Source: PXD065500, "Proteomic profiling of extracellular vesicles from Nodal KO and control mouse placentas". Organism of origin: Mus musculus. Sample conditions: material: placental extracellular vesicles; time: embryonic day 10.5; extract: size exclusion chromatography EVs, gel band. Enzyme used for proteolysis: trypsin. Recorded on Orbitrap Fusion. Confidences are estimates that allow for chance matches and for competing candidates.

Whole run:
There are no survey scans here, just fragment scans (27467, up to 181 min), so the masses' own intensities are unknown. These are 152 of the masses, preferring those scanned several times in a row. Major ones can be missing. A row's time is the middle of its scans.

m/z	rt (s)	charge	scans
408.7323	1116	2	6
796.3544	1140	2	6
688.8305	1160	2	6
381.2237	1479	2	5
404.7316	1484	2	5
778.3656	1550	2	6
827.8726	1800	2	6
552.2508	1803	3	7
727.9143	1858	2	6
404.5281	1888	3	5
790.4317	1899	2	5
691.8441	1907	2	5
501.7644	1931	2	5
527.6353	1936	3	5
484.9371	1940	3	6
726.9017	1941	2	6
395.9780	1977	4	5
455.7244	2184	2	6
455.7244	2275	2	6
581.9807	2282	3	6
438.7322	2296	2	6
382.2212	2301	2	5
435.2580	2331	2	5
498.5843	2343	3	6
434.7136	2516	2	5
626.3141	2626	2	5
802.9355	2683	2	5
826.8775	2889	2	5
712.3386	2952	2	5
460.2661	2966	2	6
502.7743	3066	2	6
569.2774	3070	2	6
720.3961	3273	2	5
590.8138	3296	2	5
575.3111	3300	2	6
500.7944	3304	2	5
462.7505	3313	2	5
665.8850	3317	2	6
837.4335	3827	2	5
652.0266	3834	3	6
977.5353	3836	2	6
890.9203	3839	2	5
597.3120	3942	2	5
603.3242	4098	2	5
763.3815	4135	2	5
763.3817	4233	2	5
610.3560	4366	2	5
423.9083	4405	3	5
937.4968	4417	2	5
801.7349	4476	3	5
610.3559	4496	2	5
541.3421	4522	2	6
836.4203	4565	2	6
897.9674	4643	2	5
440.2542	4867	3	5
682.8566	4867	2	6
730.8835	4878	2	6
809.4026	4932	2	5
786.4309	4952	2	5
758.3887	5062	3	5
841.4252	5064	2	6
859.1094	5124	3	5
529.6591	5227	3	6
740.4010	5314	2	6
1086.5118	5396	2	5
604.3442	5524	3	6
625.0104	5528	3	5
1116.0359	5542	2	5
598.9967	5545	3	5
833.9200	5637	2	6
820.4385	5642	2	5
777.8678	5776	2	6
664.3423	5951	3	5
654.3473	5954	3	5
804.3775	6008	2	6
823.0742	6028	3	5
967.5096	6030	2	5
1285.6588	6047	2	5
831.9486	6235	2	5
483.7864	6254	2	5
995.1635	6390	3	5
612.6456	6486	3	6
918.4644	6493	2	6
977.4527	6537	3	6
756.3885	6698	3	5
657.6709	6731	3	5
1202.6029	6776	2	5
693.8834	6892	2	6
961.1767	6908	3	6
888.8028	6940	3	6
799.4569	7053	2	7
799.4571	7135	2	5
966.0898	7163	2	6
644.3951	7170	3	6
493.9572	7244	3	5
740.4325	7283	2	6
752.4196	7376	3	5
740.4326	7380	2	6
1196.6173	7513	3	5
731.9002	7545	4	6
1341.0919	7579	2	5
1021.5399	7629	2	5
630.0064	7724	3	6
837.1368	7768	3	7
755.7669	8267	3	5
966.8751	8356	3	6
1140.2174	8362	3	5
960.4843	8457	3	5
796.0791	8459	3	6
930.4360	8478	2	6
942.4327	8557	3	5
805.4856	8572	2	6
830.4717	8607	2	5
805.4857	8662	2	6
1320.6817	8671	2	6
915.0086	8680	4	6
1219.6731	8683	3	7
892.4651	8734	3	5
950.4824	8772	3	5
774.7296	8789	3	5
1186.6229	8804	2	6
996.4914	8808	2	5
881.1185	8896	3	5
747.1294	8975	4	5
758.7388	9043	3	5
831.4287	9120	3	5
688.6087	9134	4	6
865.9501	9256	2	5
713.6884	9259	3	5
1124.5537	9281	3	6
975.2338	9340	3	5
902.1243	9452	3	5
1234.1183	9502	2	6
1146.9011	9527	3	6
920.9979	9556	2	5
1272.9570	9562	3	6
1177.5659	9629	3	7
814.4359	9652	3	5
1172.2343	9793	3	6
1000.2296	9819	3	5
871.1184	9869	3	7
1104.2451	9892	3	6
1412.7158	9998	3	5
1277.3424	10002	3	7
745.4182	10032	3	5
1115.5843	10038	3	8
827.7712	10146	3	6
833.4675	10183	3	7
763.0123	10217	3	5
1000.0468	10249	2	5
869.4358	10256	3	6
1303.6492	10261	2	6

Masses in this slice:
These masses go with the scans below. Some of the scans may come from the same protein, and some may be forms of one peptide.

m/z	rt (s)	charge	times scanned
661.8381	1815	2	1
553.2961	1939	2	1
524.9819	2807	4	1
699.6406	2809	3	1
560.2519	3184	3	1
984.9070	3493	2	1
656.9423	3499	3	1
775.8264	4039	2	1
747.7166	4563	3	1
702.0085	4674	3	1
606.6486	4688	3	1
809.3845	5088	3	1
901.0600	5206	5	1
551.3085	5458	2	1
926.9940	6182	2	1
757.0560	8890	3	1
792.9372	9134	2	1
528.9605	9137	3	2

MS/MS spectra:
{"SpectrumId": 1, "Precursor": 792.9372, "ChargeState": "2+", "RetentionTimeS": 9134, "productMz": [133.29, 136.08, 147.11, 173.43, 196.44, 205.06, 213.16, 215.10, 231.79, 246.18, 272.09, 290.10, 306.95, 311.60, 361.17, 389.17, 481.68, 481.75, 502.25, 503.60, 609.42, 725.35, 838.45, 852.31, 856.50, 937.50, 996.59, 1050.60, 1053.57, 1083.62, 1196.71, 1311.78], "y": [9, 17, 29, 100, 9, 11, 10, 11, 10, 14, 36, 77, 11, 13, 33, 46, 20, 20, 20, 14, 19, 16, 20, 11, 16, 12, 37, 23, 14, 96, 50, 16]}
Peak identities:
m/z 147.11: y(1)+
m/z 213.16: int VL
m/z 215.10: int DV
m/z 246.18: y(2)+
m/z 272.09: b(3)-H2O+
m/z 290.10: b(3)+
m/z 361.17: a(4)+
m/z 389.17: b(4)+
m/z 502.25: b(5)+
m/z 609.42: y(5)+
m/z 996.59: y(8)+
m/z 1083.62: y(9)+
m/z 1196.71: y(10)+
Sequence: SSDVLSC[+58.0055]ILHLLVK
Match probability: 90%
Protein: Cullin-7 (Cul7, Q8VE73)

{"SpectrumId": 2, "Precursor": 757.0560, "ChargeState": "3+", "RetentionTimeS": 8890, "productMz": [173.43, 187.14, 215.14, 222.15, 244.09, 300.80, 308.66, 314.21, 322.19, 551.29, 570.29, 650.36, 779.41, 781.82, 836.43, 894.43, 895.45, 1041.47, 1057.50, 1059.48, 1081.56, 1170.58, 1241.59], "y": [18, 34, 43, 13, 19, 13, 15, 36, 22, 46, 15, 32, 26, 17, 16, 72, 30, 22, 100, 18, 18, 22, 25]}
Peak identities:
m/z 187.14: a(2)+
m/z 215.14: b(2)+
m/z 314.21: b(3)+
m/z 322.19: y(2)+
m/z 551.29: y(4)+
m/z 650.36: y(5)+
m/z 779.41: y(6)+
m/z 894.43: y(7)+
m/z 895.45: y(7)+ iso1
m/z 1057.50: y(8)+
m/z 1081.56: b(10)-H2O+
m/z 1170.58: y(9)+
Sequence: TLVLTGQWEALYDEVTQFR
Match probability: 99%
Protein: Deoxyribose-phosphate aldolase (Dera, Q91YP3)

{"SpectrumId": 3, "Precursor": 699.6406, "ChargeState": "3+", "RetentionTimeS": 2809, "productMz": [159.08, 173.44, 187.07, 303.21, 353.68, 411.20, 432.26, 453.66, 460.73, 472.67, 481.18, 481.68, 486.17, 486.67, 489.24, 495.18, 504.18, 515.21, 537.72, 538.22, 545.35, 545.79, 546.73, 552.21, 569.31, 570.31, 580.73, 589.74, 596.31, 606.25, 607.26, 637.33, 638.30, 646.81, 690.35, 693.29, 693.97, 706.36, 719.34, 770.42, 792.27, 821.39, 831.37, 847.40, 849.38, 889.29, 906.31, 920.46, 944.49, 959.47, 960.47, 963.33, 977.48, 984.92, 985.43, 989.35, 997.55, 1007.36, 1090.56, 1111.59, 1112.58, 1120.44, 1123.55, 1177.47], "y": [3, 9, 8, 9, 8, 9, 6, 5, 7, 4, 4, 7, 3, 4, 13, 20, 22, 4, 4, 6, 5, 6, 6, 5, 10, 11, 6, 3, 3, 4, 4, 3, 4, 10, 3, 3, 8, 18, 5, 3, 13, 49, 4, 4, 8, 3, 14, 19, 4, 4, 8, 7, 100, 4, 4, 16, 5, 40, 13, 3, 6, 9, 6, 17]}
Peak identities:
m/z 303.21: y(2)+
m/z 353.68: y(5)++
m/z 411.20: y(6)++
m/z 432.26: y(3)+
m/z 453.66: b(7)++
m/z 460.73: y(7)++
m/z 489.24: y(8)++
m/z 495.18: b(8)-H2O++
m/z 504.18: b(8)++
m/z 545.35: y(4)+
m/z 545.79: y(9)++
m/z 552.21: b(9)-NH3++
m/z 580.73: b(10)-NH3++
m/z 596.31: y(10)++
m/z 693.97: precursor-NH3+++
m/z 706.36: y(5)+
m/z 792.27: b(6)+
m/z 821.39: y(6)+
m/z 889.29: b(7)-NH3+
m/z 906.31: b(7)+
m/z 920.46: y(7)+
m/z 959.47: y(8)-H2O+
m/z 977.48: y(8)+
m/z 989.35: b(8)-H2O+
m/z 1007.36: b(8)+
m/z 1090.56: y(9)+
m/z 1120.44: b(9)+
m/z 1177.47: b(10)+
Sequence: TC[+58.0055]RC[+58.0055]PDNTLGVDC[+58.0055]IERK
Match probability: 90%
Protein: Nidogen-1 (Nid1, P10493)

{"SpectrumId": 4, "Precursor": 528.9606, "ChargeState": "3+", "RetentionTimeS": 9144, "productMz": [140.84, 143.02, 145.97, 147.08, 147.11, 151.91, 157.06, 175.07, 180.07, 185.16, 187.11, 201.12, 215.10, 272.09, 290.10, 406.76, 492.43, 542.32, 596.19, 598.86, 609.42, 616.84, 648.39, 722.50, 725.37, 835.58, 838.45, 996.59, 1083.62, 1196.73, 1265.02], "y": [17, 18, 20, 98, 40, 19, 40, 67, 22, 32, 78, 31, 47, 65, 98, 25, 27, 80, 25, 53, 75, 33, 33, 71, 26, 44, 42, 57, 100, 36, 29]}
Same neutral mass as scan 1, in a different charge state and at about the same time. Recurring here: that scan's b(3)+, y(1)+, y(5)+, y(8)+, y(9)+ and y(10)+.
Peak identities:
m/z 147.08: a(2)+
m/z 147.11: y(1)+
m/z 157.06: b(2)-H2O+
m/z 175.07: b(2)+
m/z 187.11: int DV-CO
m/z 201.12: int LS
m/z 215.10: int DV
m/z 272.09: b(3)-H2O+
m/z 290.10: b(3)+
m/z 542.32: y(9)++
m/z 598.86: y(10)++
m/z 609.42: y(5)+
m/z 648.39: y(11)++
m/z 722.50: y(6)+
m/z 835.58: y(7)+
m/z 996.59: y(8)+
m/z 1083.62: y(9)+
m/z 1196.73: y(10)+
Sequence: SSDVLSC[+58.0055]ILHLLVK
Match probability: 90%
Protein: Cullin-7 (Cul7, Q8VE73)

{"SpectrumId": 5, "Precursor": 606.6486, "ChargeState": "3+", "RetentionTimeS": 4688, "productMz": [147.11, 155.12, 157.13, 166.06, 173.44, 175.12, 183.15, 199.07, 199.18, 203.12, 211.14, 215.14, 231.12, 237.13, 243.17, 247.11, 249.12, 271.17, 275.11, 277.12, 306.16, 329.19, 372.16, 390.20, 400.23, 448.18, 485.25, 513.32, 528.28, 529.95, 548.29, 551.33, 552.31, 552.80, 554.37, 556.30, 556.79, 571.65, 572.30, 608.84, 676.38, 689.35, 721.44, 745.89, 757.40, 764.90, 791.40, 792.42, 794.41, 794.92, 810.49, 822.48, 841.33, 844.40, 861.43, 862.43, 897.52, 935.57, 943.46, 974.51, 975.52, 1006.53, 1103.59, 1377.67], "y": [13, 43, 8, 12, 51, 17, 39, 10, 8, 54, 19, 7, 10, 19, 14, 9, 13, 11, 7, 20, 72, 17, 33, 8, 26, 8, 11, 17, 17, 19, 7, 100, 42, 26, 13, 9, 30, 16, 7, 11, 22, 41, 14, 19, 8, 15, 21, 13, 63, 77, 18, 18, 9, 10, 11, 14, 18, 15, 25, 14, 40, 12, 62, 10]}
Peak identities:
m/z 175.12: y(1)+
m/z 203.12: a(2)+
m/z 231.12: b(2)+
m/z 329.19: y(3)+
m/z 372.16: int PIC[+58.0055]
m/z 400.23: y(4)+
m/z 485.25: int PIC[+58.0055]L
m/z 513.32: y(5)+
m/z 529.95: y(14)+++
m/z 608.84: y(11)++
m/z 676.38: y(6)+
m/z 689.35: y(12)++
m/z 745.89: y(13)++
m/z 791.40: y(7)+
m/z 792.42: y(7)+ iso1
m/z 794.41: y(14)++
m/z 794.92: y(14)++ iso1
m/z 1006.53: y(9)+
m/z 1103.59: y(10)+
m/z 1377.67: y(12)+
Sequence: VMPIC[+58.0055]LPSKDYIAPGR
Match probability: 90%
Protein: Haptoglobin (Hp, Q61646)

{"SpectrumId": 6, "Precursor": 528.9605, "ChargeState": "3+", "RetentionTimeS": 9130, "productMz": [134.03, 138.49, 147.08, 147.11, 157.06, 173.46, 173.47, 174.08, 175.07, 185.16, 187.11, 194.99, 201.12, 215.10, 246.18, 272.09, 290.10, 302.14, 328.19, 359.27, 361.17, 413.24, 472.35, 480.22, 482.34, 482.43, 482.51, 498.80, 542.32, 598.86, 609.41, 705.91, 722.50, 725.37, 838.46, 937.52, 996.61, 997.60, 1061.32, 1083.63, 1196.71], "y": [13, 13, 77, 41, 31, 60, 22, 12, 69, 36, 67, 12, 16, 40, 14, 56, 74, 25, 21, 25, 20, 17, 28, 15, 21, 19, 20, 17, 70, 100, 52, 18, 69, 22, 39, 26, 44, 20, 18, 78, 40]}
The same neutral mass as scan 1, in a different charge state and at about the same time. The peaks in common include that scan's b(3)+, y(1)+, y(2)+, y(5)+, y(8)+, y(9)+ and y(10)+.
Peak identities:
m/z 147.08: a(2)+
m/z 147.11: y(1)+
m/z 157.06: b(2)-H2O+
m/z 175.07: b(2)+
m/z 187.11: int DV-CO
m/z 201.12: int LS
m/z 215.10: int DV
m/z 246.18: y(2)+
m/z 272.09: b(3)-H2O+
m/z 290.10: b(3)+
m/z 302.14: int SDV
m/z 328.19: int DVL
m/z 359.27: y(3)+
m/z 472.35: y(4)+
m/z 498.80: y(8)++
m/z 542.32: y(9)++
m/z 598.86: y(10)++
m/z 609.41: y(5)+
m/z 705.91: y(12)++
m/z 722.50: y(6)+
m/z 996.61: y(8)+
m/z 997.60: y(8)+ iso1
m/z 1083.63: y(9)+
m/z 1196.71: y(10)+
Sequence: SSDVLSC[+58.0055]ILHLLVK
Match probability: 90%
Protein: Cullin-7 (Cul7, Q8VE73)

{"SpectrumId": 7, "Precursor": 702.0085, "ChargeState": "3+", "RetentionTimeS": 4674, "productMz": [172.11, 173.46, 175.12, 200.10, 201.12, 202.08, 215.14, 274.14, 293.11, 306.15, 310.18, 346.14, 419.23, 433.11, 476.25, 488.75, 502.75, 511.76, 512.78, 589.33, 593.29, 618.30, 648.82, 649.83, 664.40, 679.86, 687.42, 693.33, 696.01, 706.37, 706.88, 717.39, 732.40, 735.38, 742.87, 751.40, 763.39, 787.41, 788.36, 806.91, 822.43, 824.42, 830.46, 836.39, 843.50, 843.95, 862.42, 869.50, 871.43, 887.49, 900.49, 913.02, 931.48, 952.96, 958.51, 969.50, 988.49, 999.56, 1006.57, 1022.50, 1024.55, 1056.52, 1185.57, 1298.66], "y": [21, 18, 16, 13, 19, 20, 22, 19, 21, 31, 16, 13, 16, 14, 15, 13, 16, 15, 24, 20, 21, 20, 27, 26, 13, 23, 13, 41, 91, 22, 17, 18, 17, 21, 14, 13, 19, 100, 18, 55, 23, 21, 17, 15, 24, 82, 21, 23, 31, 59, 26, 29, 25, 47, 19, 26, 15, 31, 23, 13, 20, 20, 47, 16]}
Peak identities:
m/z 172.11: a(2)+
m/z 175.12: y(1)+
m/z 200.10: b(2)+
m/z 202.08: int SN
m/z 293.11: int YE
m/z 346.14: b(3)-NH3+
m/z 476.25: y(4)+
m/z 512.78: y(9)++
m/z 589.33: y(5)+
m/z 593.29: y(10)++
m/z 649.83: y(11)++
m/z 696.01: precursor-H2O+++
m/z 706.37: y(12)++
m/z 706.88: y(12)++ iso1
m/z 717.39: y(6)+
m/z 763.39: y(13)++
m/z 788.36: b(7)-H2O+
m/z 806.91: y(14)++
m/z 830.46: y(7)+
m/z 862.42: y(15)-H2O++
m/z 869.50: y(8)-H2O+
m/z 871.43: y(15)++
m/z 887.49: y(8)+
m/z 952.96: y(16)++
m/z 988.49: y(17)++
m/z 1024.55: y(9)+
m/z 1185.57: y(10)+
m/z 1298.66: y(11)+
Sequence: QAYESNLIC[+58.0055]HGLQLEATR
Match probability: 90%
Protein: Anoctamin-6 (Ano6, Q6P9J9)
Probable second peptide in the scan: ELYERPPHLFAIADAAYK (3+, m/z 702.03): y(2)+ 310.18, y(7)+ 751.40, y(8)+ 822.43, y(9)+ 969.50, b(8)+ 1022.50

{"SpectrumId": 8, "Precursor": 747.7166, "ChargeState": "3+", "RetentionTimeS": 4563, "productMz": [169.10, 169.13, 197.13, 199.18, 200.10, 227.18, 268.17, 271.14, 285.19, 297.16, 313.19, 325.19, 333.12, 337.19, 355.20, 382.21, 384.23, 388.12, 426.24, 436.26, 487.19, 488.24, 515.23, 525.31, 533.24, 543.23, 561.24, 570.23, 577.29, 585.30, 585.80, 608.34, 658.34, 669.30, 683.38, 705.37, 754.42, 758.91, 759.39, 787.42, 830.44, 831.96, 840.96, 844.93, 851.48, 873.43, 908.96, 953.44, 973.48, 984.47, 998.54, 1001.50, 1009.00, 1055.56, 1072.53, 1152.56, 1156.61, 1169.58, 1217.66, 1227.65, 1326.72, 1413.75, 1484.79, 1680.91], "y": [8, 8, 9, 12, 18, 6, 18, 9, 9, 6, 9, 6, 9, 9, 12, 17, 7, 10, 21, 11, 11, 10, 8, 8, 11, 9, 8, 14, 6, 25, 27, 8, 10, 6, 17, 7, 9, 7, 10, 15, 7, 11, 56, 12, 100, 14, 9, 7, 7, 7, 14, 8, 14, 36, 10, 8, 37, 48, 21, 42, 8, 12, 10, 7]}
Peak identities:
m/z 169.10: int PA
m/z 169.13: int PV-CO
m/z 197.13: int PV
m/z 200.10: b(3)+
m/z 268.17: int PVA
m/z 355.20: int PVAS
m/z 426.24: y(8)++
m/z 525.31: int PVASVA
m/z 533.24: a(6)+
m/z 543.23: b(6)-H2O+
m/z 561.24: b(6)+
m/z 683.38: y(6)+
m/z 754.42: y(7)+
m/z 831.96: y(17)-H2O++
m/z 840.96: y(17)++
m/z 851.48: y(8)+
m/z 998.54: y(9)+
m/z 1055.56: y(10)+
m/z 1156.61: y(11)+
m/z 1227.65: y(12)+
m/z 1326.72: y(13)+
m/z 1413.75: y(14)+
m/z 1484.79: y(15)+
m/z 1680.91: y(17)+
Sequence: AAGC[+58.0055]SIPVASVATGFPAGQTHLK
Match probability: 90%
Protein: Deoxyribose-phosphate aldolase (Dera, Q91YP3)

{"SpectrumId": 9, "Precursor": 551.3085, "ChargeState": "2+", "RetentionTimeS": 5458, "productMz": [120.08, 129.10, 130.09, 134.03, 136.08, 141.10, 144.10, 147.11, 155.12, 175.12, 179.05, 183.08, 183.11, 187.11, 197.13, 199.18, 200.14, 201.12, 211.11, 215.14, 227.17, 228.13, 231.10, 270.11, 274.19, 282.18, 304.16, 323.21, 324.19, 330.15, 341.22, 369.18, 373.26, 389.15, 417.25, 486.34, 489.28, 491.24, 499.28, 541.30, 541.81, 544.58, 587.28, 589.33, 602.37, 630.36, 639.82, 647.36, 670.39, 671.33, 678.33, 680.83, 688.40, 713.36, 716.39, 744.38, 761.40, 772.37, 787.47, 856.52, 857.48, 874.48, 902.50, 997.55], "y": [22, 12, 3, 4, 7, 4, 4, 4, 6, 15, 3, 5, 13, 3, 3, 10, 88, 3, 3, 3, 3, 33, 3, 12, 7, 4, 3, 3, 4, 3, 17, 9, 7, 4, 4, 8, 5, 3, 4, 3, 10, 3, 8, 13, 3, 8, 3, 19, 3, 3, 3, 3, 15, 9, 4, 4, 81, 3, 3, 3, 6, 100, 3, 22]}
Peak identities:
m/z 175.12: y(1)+
m/z 199.18: int LL-CO
m/z 200.14: a(2)+
m/z 211.11: b(2)-NH3+
m/z 227.17: int LL
m/z 228.13: b(2)+
m/z 274.19: y(2)+
m/z 323.21: b(3)-H2O+
m/z 324.19: b(3)-NH3+
m/z 341.22: b(3)+
m/z 373.26: y(3)+
m/z 389.15: int LNC[+58.0055]
m/z 486.34: y(4)+
m/z 647.36: y(5)+
m/z 744.38: y(6)-NH3+
m/z 761.40: y(6)+
m/z 874.48: y(7)+
Sequence: NLLNC[+58.0055]LVVR
Match probability: 90%
Protein: Cullin-7 (Cul7, Q8VE73)

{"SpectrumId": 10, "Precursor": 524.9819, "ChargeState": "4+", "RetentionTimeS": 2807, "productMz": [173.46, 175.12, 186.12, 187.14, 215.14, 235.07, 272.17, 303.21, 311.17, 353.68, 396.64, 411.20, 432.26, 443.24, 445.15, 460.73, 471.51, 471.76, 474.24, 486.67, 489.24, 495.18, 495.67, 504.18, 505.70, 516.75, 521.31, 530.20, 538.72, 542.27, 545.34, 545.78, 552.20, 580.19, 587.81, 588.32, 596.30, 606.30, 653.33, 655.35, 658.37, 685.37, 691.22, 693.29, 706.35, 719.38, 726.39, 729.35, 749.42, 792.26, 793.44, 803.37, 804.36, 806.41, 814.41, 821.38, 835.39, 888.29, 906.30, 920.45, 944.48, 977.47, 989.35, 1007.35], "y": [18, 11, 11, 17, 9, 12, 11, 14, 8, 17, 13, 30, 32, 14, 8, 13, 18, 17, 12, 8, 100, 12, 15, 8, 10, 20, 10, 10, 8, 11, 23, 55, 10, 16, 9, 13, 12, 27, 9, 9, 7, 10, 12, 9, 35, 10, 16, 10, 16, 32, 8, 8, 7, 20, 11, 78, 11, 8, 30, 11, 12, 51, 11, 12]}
Same neutral mass as scan 3, in a different charge state and at about the same time. Recurring here: scan 3's y(6)+, y(6)++, y(7)+, y(7)++, y(8)+, y(8)++, y(9)++ and y(10)++.
Peak identities:
m/z 187.14: int TL-CO
m/z 215.14: int TL
m/z 235.07: a(2)+
m/z 303.21: y(2)+
m/z 353.68: y(5)++
m/z 396.64: b(6)++
m/z 411.20: y(6)++
m/z 432.26: y(3)+
m/z 445.15: b(7)-NH3++
m/z 460.73: y(7)++
m/z 489.24: y(8)++
m/z 495.18: b(8)-H2O++
m/z 495.67: b(8)-NH3++
m/z 504.18: b(8)++
m/z 530.20: int RC[+58.0055]PD
m/z 545.34: y(4)+
m/z 545.78: y(9)++
m/z 552.20: a(4)+
m/z 580.19: b(4)+
m/z 596.30: y(10)++
m/z 653.33: y(11)++
m/z 706.35: y(5)+
m/z 792.26: b(6)+
m/z 803.37: y(6)-H2O+
m/z 804.36: y(6)-NH3+
m/z 821.38: y(6)+
m/z 888.29: b(7)-H2O+
m/z 906.30: b(7)+
m/z 920.45: y(7)+
m/z 977.47: y(8)+
m/z 989.35: b(8)-H2O+
m/z 1007.35: b(8)+
Sequence: TC[+58.0055]RC[+58.0055]PDNTLGVDC[+58.0055]IERK
Match probability: 90%
Protein: Nidogen-1 (Nid1, P10493)

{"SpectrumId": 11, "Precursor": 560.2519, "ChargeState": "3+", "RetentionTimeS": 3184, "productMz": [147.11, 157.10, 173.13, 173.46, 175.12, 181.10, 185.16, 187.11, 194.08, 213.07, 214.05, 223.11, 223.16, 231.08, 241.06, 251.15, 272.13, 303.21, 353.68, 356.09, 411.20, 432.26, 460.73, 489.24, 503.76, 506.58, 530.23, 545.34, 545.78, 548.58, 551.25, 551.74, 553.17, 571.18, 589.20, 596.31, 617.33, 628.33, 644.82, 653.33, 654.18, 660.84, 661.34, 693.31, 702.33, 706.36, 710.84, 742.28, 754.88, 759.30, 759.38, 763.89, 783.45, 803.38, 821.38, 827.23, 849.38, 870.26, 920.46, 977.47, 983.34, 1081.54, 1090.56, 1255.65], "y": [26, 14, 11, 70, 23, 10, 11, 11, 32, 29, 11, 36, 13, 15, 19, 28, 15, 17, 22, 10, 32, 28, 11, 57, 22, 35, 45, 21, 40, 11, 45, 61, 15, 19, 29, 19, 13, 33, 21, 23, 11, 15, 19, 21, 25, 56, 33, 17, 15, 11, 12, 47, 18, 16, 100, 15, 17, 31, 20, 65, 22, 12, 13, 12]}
Compared with scan 10, the neutral mass is about 418.16 Da lighter. Shared peaks include that scan's y(6)++, y(7)+, y(7)++, y(8)+, y(8)++, y(9)++, y(10)++ and y(11)++. Moved by the same mass: scan 10's b(8)+ to 589.20 (b(5)+ here).
Peak identities:
m/z 147.11: y(1)+
m/z 157.10: int GV
m/z 231.08: a(2)+
m/z 241.06: b(2)-H2O+
m/z 272.13: int GVD
m/z 303.21: y(2)+
m/z 353.68: y(5)++
m/z 356.09: b(3)-H2O+
m/z 411.20: y(6)++
m/z 432.26: y(3)+
m/z 460.73: y(7)++
m/z 489.24: y(8)++
m/z 506.58: y(13)+++
m/z 545.34: y(4)+
m/z 545.78: y(9)++
m/z 571.18: b(5)-H2O+
m/z 589.20: b(5)+
m/z 596.31: y(10)++
m/z 644.82: y(11)-NH3++
m/z 653.33: y(11)++
m/z 702.33: y(12)-NH3++
m/z 706.36: y(5)+
m/z 710.84: y(12)++
m/z 742.28: b(7)-NH3+
m/z 759.30: b(7)+
m/z 759.38: y(13)++
m/z 803.38: y(6)-H2O+
m/z 821.38: y(6)+
m/z 920.46: y(7)+
m/z 977.47: y(8)+
m/z 1090.56: y(9)+
Sequence: C[+58.0055]PDNTLGVDC[+58.0055]IERK
Match probability: 90%
Protein: Nidogen-1 (Nid1, P10493)

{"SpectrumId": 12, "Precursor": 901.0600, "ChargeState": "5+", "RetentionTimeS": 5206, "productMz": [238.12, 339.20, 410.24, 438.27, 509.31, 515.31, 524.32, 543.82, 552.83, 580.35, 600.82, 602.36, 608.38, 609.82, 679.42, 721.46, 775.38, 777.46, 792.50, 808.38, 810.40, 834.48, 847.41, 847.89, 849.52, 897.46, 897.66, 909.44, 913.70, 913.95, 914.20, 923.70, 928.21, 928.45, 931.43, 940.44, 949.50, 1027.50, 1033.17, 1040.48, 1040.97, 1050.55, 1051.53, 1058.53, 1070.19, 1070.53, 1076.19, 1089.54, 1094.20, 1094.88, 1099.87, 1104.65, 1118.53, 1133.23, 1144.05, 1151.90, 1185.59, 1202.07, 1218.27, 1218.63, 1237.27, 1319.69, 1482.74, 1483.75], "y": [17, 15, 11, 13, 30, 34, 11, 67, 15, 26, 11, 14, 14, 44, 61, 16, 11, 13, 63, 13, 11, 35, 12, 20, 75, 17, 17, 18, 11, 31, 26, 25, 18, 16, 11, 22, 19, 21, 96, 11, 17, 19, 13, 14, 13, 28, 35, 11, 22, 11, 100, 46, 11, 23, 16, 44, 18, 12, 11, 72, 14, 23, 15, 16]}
Peak identities: no ion series assigned
Sequence: no reliable match

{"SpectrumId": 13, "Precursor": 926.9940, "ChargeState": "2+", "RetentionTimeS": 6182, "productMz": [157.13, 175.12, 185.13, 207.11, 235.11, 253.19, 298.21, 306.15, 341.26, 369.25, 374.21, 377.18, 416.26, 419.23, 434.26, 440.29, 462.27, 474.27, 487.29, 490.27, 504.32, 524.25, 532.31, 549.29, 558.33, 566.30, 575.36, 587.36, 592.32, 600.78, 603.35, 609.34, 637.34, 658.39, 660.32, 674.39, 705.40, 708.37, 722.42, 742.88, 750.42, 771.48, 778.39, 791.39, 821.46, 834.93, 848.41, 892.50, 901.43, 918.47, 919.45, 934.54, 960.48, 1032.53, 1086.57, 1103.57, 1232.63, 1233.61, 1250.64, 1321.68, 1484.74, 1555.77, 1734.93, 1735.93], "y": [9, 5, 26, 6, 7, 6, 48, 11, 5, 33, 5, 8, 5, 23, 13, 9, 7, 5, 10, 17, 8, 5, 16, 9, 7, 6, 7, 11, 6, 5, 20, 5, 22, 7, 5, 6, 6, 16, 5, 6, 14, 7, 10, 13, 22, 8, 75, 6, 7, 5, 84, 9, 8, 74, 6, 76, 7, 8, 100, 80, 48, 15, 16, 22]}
Peak identities:
m/z 175.12: y(1)+
m/z 298.21: int LLA
m/z 306.15: y(2)+
m/z 377.18: y(3)+
m/z 490.27: y(4)+
m/z 603.35: y(5)+
m/z 750.42: y(6)+
m/z 821.46: y(7)+
m/z 892.50: y(8)+
m/z 918.47: precursor-NH3++
m/z 1032.53: b(10)+
m/z 1103.57: b(11)+
m/z 1232.63: b(12)-H2O+
m/z 1233.61: b(12)-NH3+
m/z 1250.64: b(12)+
Sequence: SSSELFGPRAAFLLAMR
Match probability: 90%
Protein: Cullin-7 (Cul7, Q8VE73)

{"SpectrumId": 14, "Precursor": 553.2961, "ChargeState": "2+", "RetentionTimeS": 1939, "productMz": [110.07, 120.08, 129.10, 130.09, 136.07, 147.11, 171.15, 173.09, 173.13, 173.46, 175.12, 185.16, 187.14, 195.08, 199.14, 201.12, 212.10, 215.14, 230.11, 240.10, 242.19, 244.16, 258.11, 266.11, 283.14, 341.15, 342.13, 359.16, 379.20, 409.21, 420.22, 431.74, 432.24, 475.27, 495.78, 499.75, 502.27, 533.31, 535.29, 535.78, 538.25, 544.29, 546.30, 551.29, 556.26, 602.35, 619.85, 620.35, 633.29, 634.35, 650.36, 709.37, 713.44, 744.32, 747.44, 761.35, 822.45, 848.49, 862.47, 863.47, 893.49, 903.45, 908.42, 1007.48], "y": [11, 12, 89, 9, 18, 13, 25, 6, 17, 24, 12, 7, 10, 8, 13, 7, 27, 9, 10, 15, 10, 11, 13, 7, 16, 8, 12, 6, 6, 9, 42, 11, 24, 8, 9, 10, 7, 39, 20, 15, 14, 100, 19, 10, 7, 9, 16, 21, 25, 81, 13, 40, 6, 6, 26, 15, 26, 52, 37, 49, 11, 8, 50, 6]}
Peak identities:
m/z 175.12: y(1)+
m/z 230.11: a(2)+
m/z 240.10: b(2)-H2O+
m/z 258.11: b(2)+
m/z 341.15: b(3)-H2O+
m/z 342.13: b(3)-NH3+
m/z 359.16: b(3)+
m/z 420.22: y(4)+
m/z 533.31: y(5)+
m/z 544.29: precursor-H2O++
m/z 556.26: b(5)-NH3+
m/z 634.35: y(6)+
m/z 747.44: y(7)+
m/z 848.49: y(8)+
Sequence: QETLTISSAR
Match probability: 99%
Protein: Mast/stem cell growth factor receptor Kit (Kit, P05532)
Probable second peptide in the scan: VVFQAEEER (2+, m/z 553.78): b(2)+ 199.14, y(5)+ 633.29, y(6)+ 761.35, y(7)+ 908.42, y(8)+ 1007.48

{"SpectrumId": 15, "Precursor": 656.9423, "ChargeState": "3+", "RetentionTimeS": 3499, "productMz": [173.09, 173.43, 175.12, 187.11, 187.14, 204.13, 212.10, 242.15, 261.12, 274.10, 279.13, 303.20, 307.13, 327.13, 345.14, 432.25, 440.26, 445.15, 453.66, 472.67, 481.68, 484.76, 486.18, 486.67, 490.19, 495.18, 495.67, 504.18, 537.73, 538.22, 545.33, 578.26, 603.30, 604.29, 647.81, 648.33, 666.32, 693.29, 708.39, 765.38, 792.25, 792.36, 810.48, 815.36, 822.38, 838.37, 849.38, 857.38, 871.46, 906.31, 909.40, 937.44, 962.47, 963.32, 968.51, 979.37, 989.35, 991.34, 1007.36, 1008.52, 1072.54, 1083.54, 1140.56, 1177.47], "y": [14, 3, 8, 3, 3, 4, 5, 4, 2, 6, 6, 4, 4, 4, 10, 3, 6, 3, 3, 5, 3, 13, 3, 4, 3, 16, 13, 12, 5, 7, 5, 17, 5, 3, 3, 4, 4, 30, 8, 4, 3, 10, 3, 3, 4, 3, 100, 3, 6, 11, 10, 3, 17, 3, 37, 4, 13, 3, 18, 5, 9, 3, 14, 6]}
Compared with scan 10, this peptide measures about 128.09 Da lighter. Shared peaks include scan 10's b(7)+, b(8)+ and b(8)++. Shifted by that mass: scan 10's y(2)+ to 175.12 (y(1)+ here), y(5)+ to 578.26 (y(4)+ here), y(6)+ to 693.29 (y(5)+ here), y(7)+ to 792.36 (y(6)+ here), y(8)+ to 849.38 (y(7)+ here).
Peak identities:
m/z 175.12: y(1)+
m/z 327.13: int PDN
m/z 445.15: b(7)-NH3++
m/z 453.66: b(7)++
m/z 495.18: b(8)-H2O++
m/z 495.67: b(8)-NH3++
m/z 504.18: b(8)++
m/z 578.26: y(4)+
m/z 693.29: y(5)+
m/z 792.36: y(6)+
m/z 849.38: y(7)+
m/z 906.31: b(7)+
m/z 962.47: y(8)+
m/z 979.37: a(8)+
m/z 989.35: b(8)-H2O+
m/z 1007.36: b(8)+
m/z 1177.47: b(10)+
Sequence: TC[+58.0055]RC[+58.0055]PDNTLGVDC[+58.0055]IER
Match probability: 90%
Protein: Nidogen-1 (Nid1, P10493)
Probable second peptide in the scan: ATGDPYYLEVGK (2+, m/z 656.83): b(2)+ 173.09, y(2)+ 204.13, y(3)+ 303.20, b(4)+ 345.14, y(4)+ 432.25, y(5)+ 545.33, y(6)+ 708.39, y(7)+ 871.46, y(8)+ 968.51, y(9)+ 1083.54, y(10)+ 1140.56

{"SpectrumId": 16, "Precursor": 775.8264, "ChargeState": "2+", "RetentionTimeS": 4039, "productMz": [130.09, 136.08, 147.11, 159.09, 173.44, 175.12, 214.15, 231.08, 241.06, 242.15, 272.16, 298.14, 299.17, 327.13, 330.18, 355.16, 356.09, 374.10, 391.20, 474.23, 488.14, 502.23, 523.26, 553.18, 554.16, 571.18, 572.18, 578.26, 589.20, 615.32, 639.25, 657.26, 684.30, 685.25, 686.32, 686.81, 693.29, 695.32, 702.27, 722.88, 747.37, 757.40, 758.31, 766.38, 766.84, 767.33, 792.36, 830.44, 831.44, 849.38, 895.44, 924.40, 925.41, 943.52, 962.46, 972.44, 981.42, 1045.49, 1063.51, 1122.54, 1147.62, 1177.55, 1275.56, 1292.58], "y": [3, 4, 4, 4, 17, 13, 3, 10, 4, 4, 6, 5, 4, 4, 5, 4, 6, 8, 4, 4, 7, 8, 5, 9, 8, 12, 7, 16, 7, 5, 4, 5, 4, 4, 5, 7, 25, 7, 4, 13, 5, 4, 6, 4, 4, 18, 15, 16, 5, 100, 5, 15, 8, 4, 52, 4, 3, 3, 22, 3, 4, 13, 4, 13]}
Relative to scan 11, this peptide measures about 128.10 Da lighter. Recurring here: that scan's b(5)+. Moved by the same mass: scan 11's y(2)+ to 175.12 (y(1)+ here), y(5)+ to 578.26 (y(4)+ here), y(6)+ to 693.29 (y(5)+ here), y(7)+ to 792.36 (y(6)+ here), y(8)+ to 849.38 (y(7)+ here).
Peak identities:
m/z 175.12: y(1)+
m/z 231.08: a(2)+
m/z 241.06: b(2)-H2O+
m/z 272.16: int TLG
m/z 327.13: int PDN
m/z 356.09: b(3)-H2O+
m/z 374.10: b(3)+
m/z 488.14: b(4)+
m/z 523.26: y(9)-H2O++
m/z 571.18: b(5)-H2O+
m/z 578.26: y(4)+
m/z 589.20: b(5)+
m/z 685.25: b(6)-NH3+
m/z 686.32: y(12)-H2O++
m/z 686.81: y(12)-NH3++
m/z 693.29: y(5)+
m/z 695.32: y(12)++
m/z 792.36: y(6)+
m/z 849.38: y(7)+
m/z 962.46: y(8)+
m/z 1045.49: y(9)-H2O+
m/z 1063.51: y(9)+
m/z 1177.55: y(10)+
m/z 1275.56: y(11)-NH3+
m/z 1292.58: y(11)+
Sequence: C[+58.0055]PDNTLGVDC[+58.0055]IER
Match probability: 90%
Protein: Nidogen-1 (Nid1, P10493)

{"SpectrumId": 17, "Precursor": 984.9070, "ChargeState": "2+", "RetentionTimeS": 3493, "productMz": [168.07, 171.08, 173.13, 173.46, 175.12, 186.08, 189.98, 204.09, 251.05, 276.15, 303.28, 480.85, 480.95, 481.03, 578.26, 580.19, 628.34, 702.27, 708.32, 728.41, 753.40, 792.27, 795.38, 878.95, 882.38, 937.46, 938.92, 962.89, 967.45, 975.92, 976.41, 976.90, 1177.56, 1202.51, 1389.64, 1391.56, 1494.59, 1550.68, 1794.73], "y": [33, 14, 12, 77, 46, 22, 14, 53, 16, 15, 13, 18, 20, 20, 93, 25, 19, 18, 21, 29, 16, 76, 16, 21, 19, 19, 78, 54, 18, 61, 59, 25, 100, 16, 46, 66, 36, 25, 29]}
Relative to scan 10, this peptide measures about 128.10 Da lighter. Shared peaks include scan 10's b(4)+ and b(6)+. Moved by the same mass: that scan's y(2)+ to 175.12 (y(1)+ here), y(5)+ to 578.26 (y(4)+ here).
Peak identities:
m/z 175.12: y(1)+
m/z 578.26: y(4)+
m/z 580.19: b(4)+
m/z 792.27: b(6)+
m/z 975.92: precursor-H2O++
m/z 976.41: precursor-NH3++
m/z 976.90: precursor-NH3++ iso1
m/z 1177.56: y(10)+
m/z 1389.64: y(12)+
m/z 1391.56: b(12)+
m/z 1550.68: y(13)+
m/z 1794.73: b(15)+
Sequence: TC[+58.0055]RC[+58.0055]PDNTLGVDC[+58.0055]IER
Match probability: 90%
Protein: Nidogen-1 (Nid1, P10493)

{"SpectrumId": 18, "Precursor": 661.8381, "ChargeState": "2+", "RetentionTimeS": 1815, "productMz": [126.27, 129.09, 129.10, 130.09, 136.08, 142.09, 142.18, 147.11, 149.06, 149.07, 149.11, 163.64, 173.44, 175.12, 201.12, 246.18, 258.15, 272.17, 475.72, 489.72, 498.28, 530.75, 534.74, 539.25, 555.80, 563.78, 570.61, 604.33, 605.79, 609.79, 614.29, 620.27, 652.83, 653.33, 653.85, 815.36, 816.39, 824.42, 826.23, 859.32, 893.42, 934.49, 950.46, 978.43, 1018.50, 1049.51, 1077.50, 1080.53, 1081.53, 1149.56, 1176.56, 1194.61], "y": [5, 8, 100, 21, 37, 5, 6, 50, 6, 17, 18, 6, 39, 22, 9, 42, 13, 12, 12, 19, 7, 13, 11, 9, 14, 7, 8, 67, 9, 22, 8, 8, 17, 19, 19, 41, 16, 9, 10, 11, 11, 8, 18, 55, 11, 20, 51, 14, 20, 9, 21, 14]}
Peak identities:
m/z 129.10: y(1)-H2O+
m/z 130.09: y(1)-NH3+
m/z 136.08: immonium Y
m/z 147.11: y(1)+
m/z 201.12: a(2)+
m/z 246.18: y(2)+
m/z 489.72: b(8)++
m/z 530.75: b(9)-NH3++
m/z 539.25: b(9)++
m/z 604.33: y(10)++
m/z 614.29: b(5)+
m/z 652.83: precursor-H2O++
m/z 653.33: precursor-NH3++
m/z 653.85: precursor-NH3++ iso1
m/z 815.36: b(7)+
m/z 824.42: y(7)+
m/z 978.43: b(8)+
m/z 1049.51: a(9)+
m/z 1077.50: b(9)+
m/z 1176.56: b(10)+
Sequence: DIRNDSNYVVK
Match probability: 99%
Protein: Mast/stem cell growth factor receptor Kit (Kit, P05532)

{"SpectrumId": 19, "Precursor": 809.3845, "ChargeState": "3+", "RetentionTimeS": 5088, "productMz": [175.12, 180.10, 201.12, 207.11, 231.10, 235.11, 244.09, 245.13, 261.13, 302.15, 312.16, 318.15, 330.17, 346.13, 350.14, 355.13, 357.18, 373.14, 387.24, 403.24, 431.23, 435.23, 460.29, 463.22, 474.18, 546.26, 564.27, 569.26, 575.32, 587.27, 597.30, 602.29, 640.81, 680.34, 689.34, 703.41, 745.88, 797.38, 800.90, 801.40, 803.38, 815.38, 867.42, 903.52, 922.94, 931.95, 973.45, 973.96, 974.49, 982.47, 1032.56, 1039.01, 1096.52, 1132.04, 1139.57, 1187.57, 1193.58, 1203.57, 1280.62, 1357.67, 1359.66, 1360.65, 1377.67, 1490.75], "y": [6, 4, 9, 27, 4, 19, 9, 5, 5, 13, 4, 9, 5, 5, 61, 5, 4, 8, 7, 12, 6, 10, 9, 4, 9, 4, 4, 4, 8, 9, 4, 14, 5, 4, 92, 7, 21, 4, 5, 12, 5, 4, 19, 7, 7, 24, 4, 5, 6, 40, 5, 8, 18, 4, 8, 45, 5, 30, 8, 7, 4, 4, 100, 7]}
Peak identities:
m/z 175.12: y(1)+
m/z 201.12: int SL
m/z 207.11: a(2)+
m/z 231.10: int TE
m/z 235.11: b(2)+
m/z 244.09: int DQ
m/z 312.16: int DLT-H2O
m/z 330.17: int DLT
m/z 346.13: int TED
m/z 350.14: b(3)+
m/z 355.13: int EDQ-H2O
m/z 357.18: int DQL
m/z 373.14: int EDQ
m/z 435.23: a(4)+
m/z 460.29: y(4)+
m/z 463.22: b(4)+
m/z 474.18: int TEDQ
m/z 546.26: b(5)-H2O+
m/z 564.27: b(5)+
m/z 575.32: y(5)+
m/z 597.30: y(10)++
m/z 640.81: y(11)++
m/z 680.34: y(12)-H2O++
m/z 689.34: y(12)++
m/z 703.41: y(6)+
m/z 745.88: y(13)++
m/z 800.90: y(14)-H2O++
m/z 801.40: y(14)-NH3++
m/z 803.38: precursor-H2O+++
m/z 867.42: y(15)++
m/z 903.52: y(8)+
m/z 922.94: y(16)-H2O++
m/z 931.95: y(16)++
m/z 973.96: y(17)-NH3++
m/z 982.47: y(17)++
m/z 1032.56: y(9)+
m/z 1039.01: y(18)++
m/z 1096.52: y(19)++
m/z 1132.04: y(20)++
m/z 1193.58: y(10)+
m/z 1280.62: y(11)+
m/z 1359.66: y(12)-H2O+
m/z 1360.65: y(12)-NH3+
m/z 1377.67: y(12)+
m/z 1490.75: y(13)+
Sequence: YADLTEDQLPSC[+58.0055]ESLKDTIAR
Match probability: 90%
Protein: Phosphoglycerate mutase 1 (Pgam1, Q9DBJ1)

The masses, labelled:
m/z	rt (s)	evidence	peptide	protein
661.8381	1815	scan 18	DIRNDSNYVVK	Kit
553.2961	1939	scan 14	QETLTISSAR	Kit
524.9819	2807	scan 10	TC[+58.0055]RC[+58.0055]PDNTLGVDC[+58.0055]IERK	Nid1
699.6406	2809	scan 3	TC[+58.0055]RC[+58.0055]PDNTLGVDC[+58.0055]IERK	Nid1
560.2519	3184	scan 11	C[+58.0055]PDNTLGVDC[+58.0055]IERK	Nid1
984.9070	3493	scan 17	TC[+58.0055]RC[+58.0055]PDNTLGVDC[+58.0055]IER	Nid1
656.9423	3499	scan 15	TC[+58.0055]RC[+58.0055]PDNTLGVDC[+58.0055]IER	Nid1
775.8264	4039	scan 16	C[+58.0055]PDNTLGVDC[+58.0055]IER	Nid1
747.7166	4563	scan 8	AAGC[+58.0055]SIPVASVATGFPAGQTHLK	Dera
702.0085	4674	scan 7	QAYESNLIC[+58.0055]HGLQLEATR	Ano6
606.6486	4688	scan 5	VMPIC[+58.0055]LPSKDYIAPGR	Hp
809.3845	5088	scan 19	YADLTEDQLPSC[+58.0055]ESLKDTIAR	Pgam1
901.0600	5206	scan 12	unknown	-
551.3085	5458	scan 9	NLLNC[+58.0055]LVVR	Cul7
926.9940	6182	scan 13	SSSELFGPRAAFLLAMR	Cul7
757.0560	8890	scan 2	TLVLTGQWEALYDEVTQFR	Dera
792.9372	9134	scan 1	SSDVLSC[+58.0055]ILHLLVK	Cul7
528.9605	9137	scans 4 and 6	SSDVLSC[+58.0055]ILHLLVK	Cul7

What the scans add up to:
- Scans 1, 4, 6, 9 and 13: 3 peptides of Cullin-7 (Cul7, Q8VE73). These scans cover residues 1161-1177, 1556-1564 and 1609-1622 of its 1689 residues.
- Scans 2 and 8: 2 peptides of Deoxyribose-phosphate aldolase (Dera, Q91YP3). These scans cover residues 115-137 and 161-179 of its 318 residues.
- Scans 3, 10, 11, 15, 16 and 17: 4 peptides of Nidogen-1 (Nid1, P10493). These scans cover residues 1229-1245 of its 1245 residues.
- Scans 14 and 18: 2 peptides of Mast/stem cell growth factor receptor Kit (Kit, P05532). These scans cover residues 275-284 and 818-828 of its 979 residues.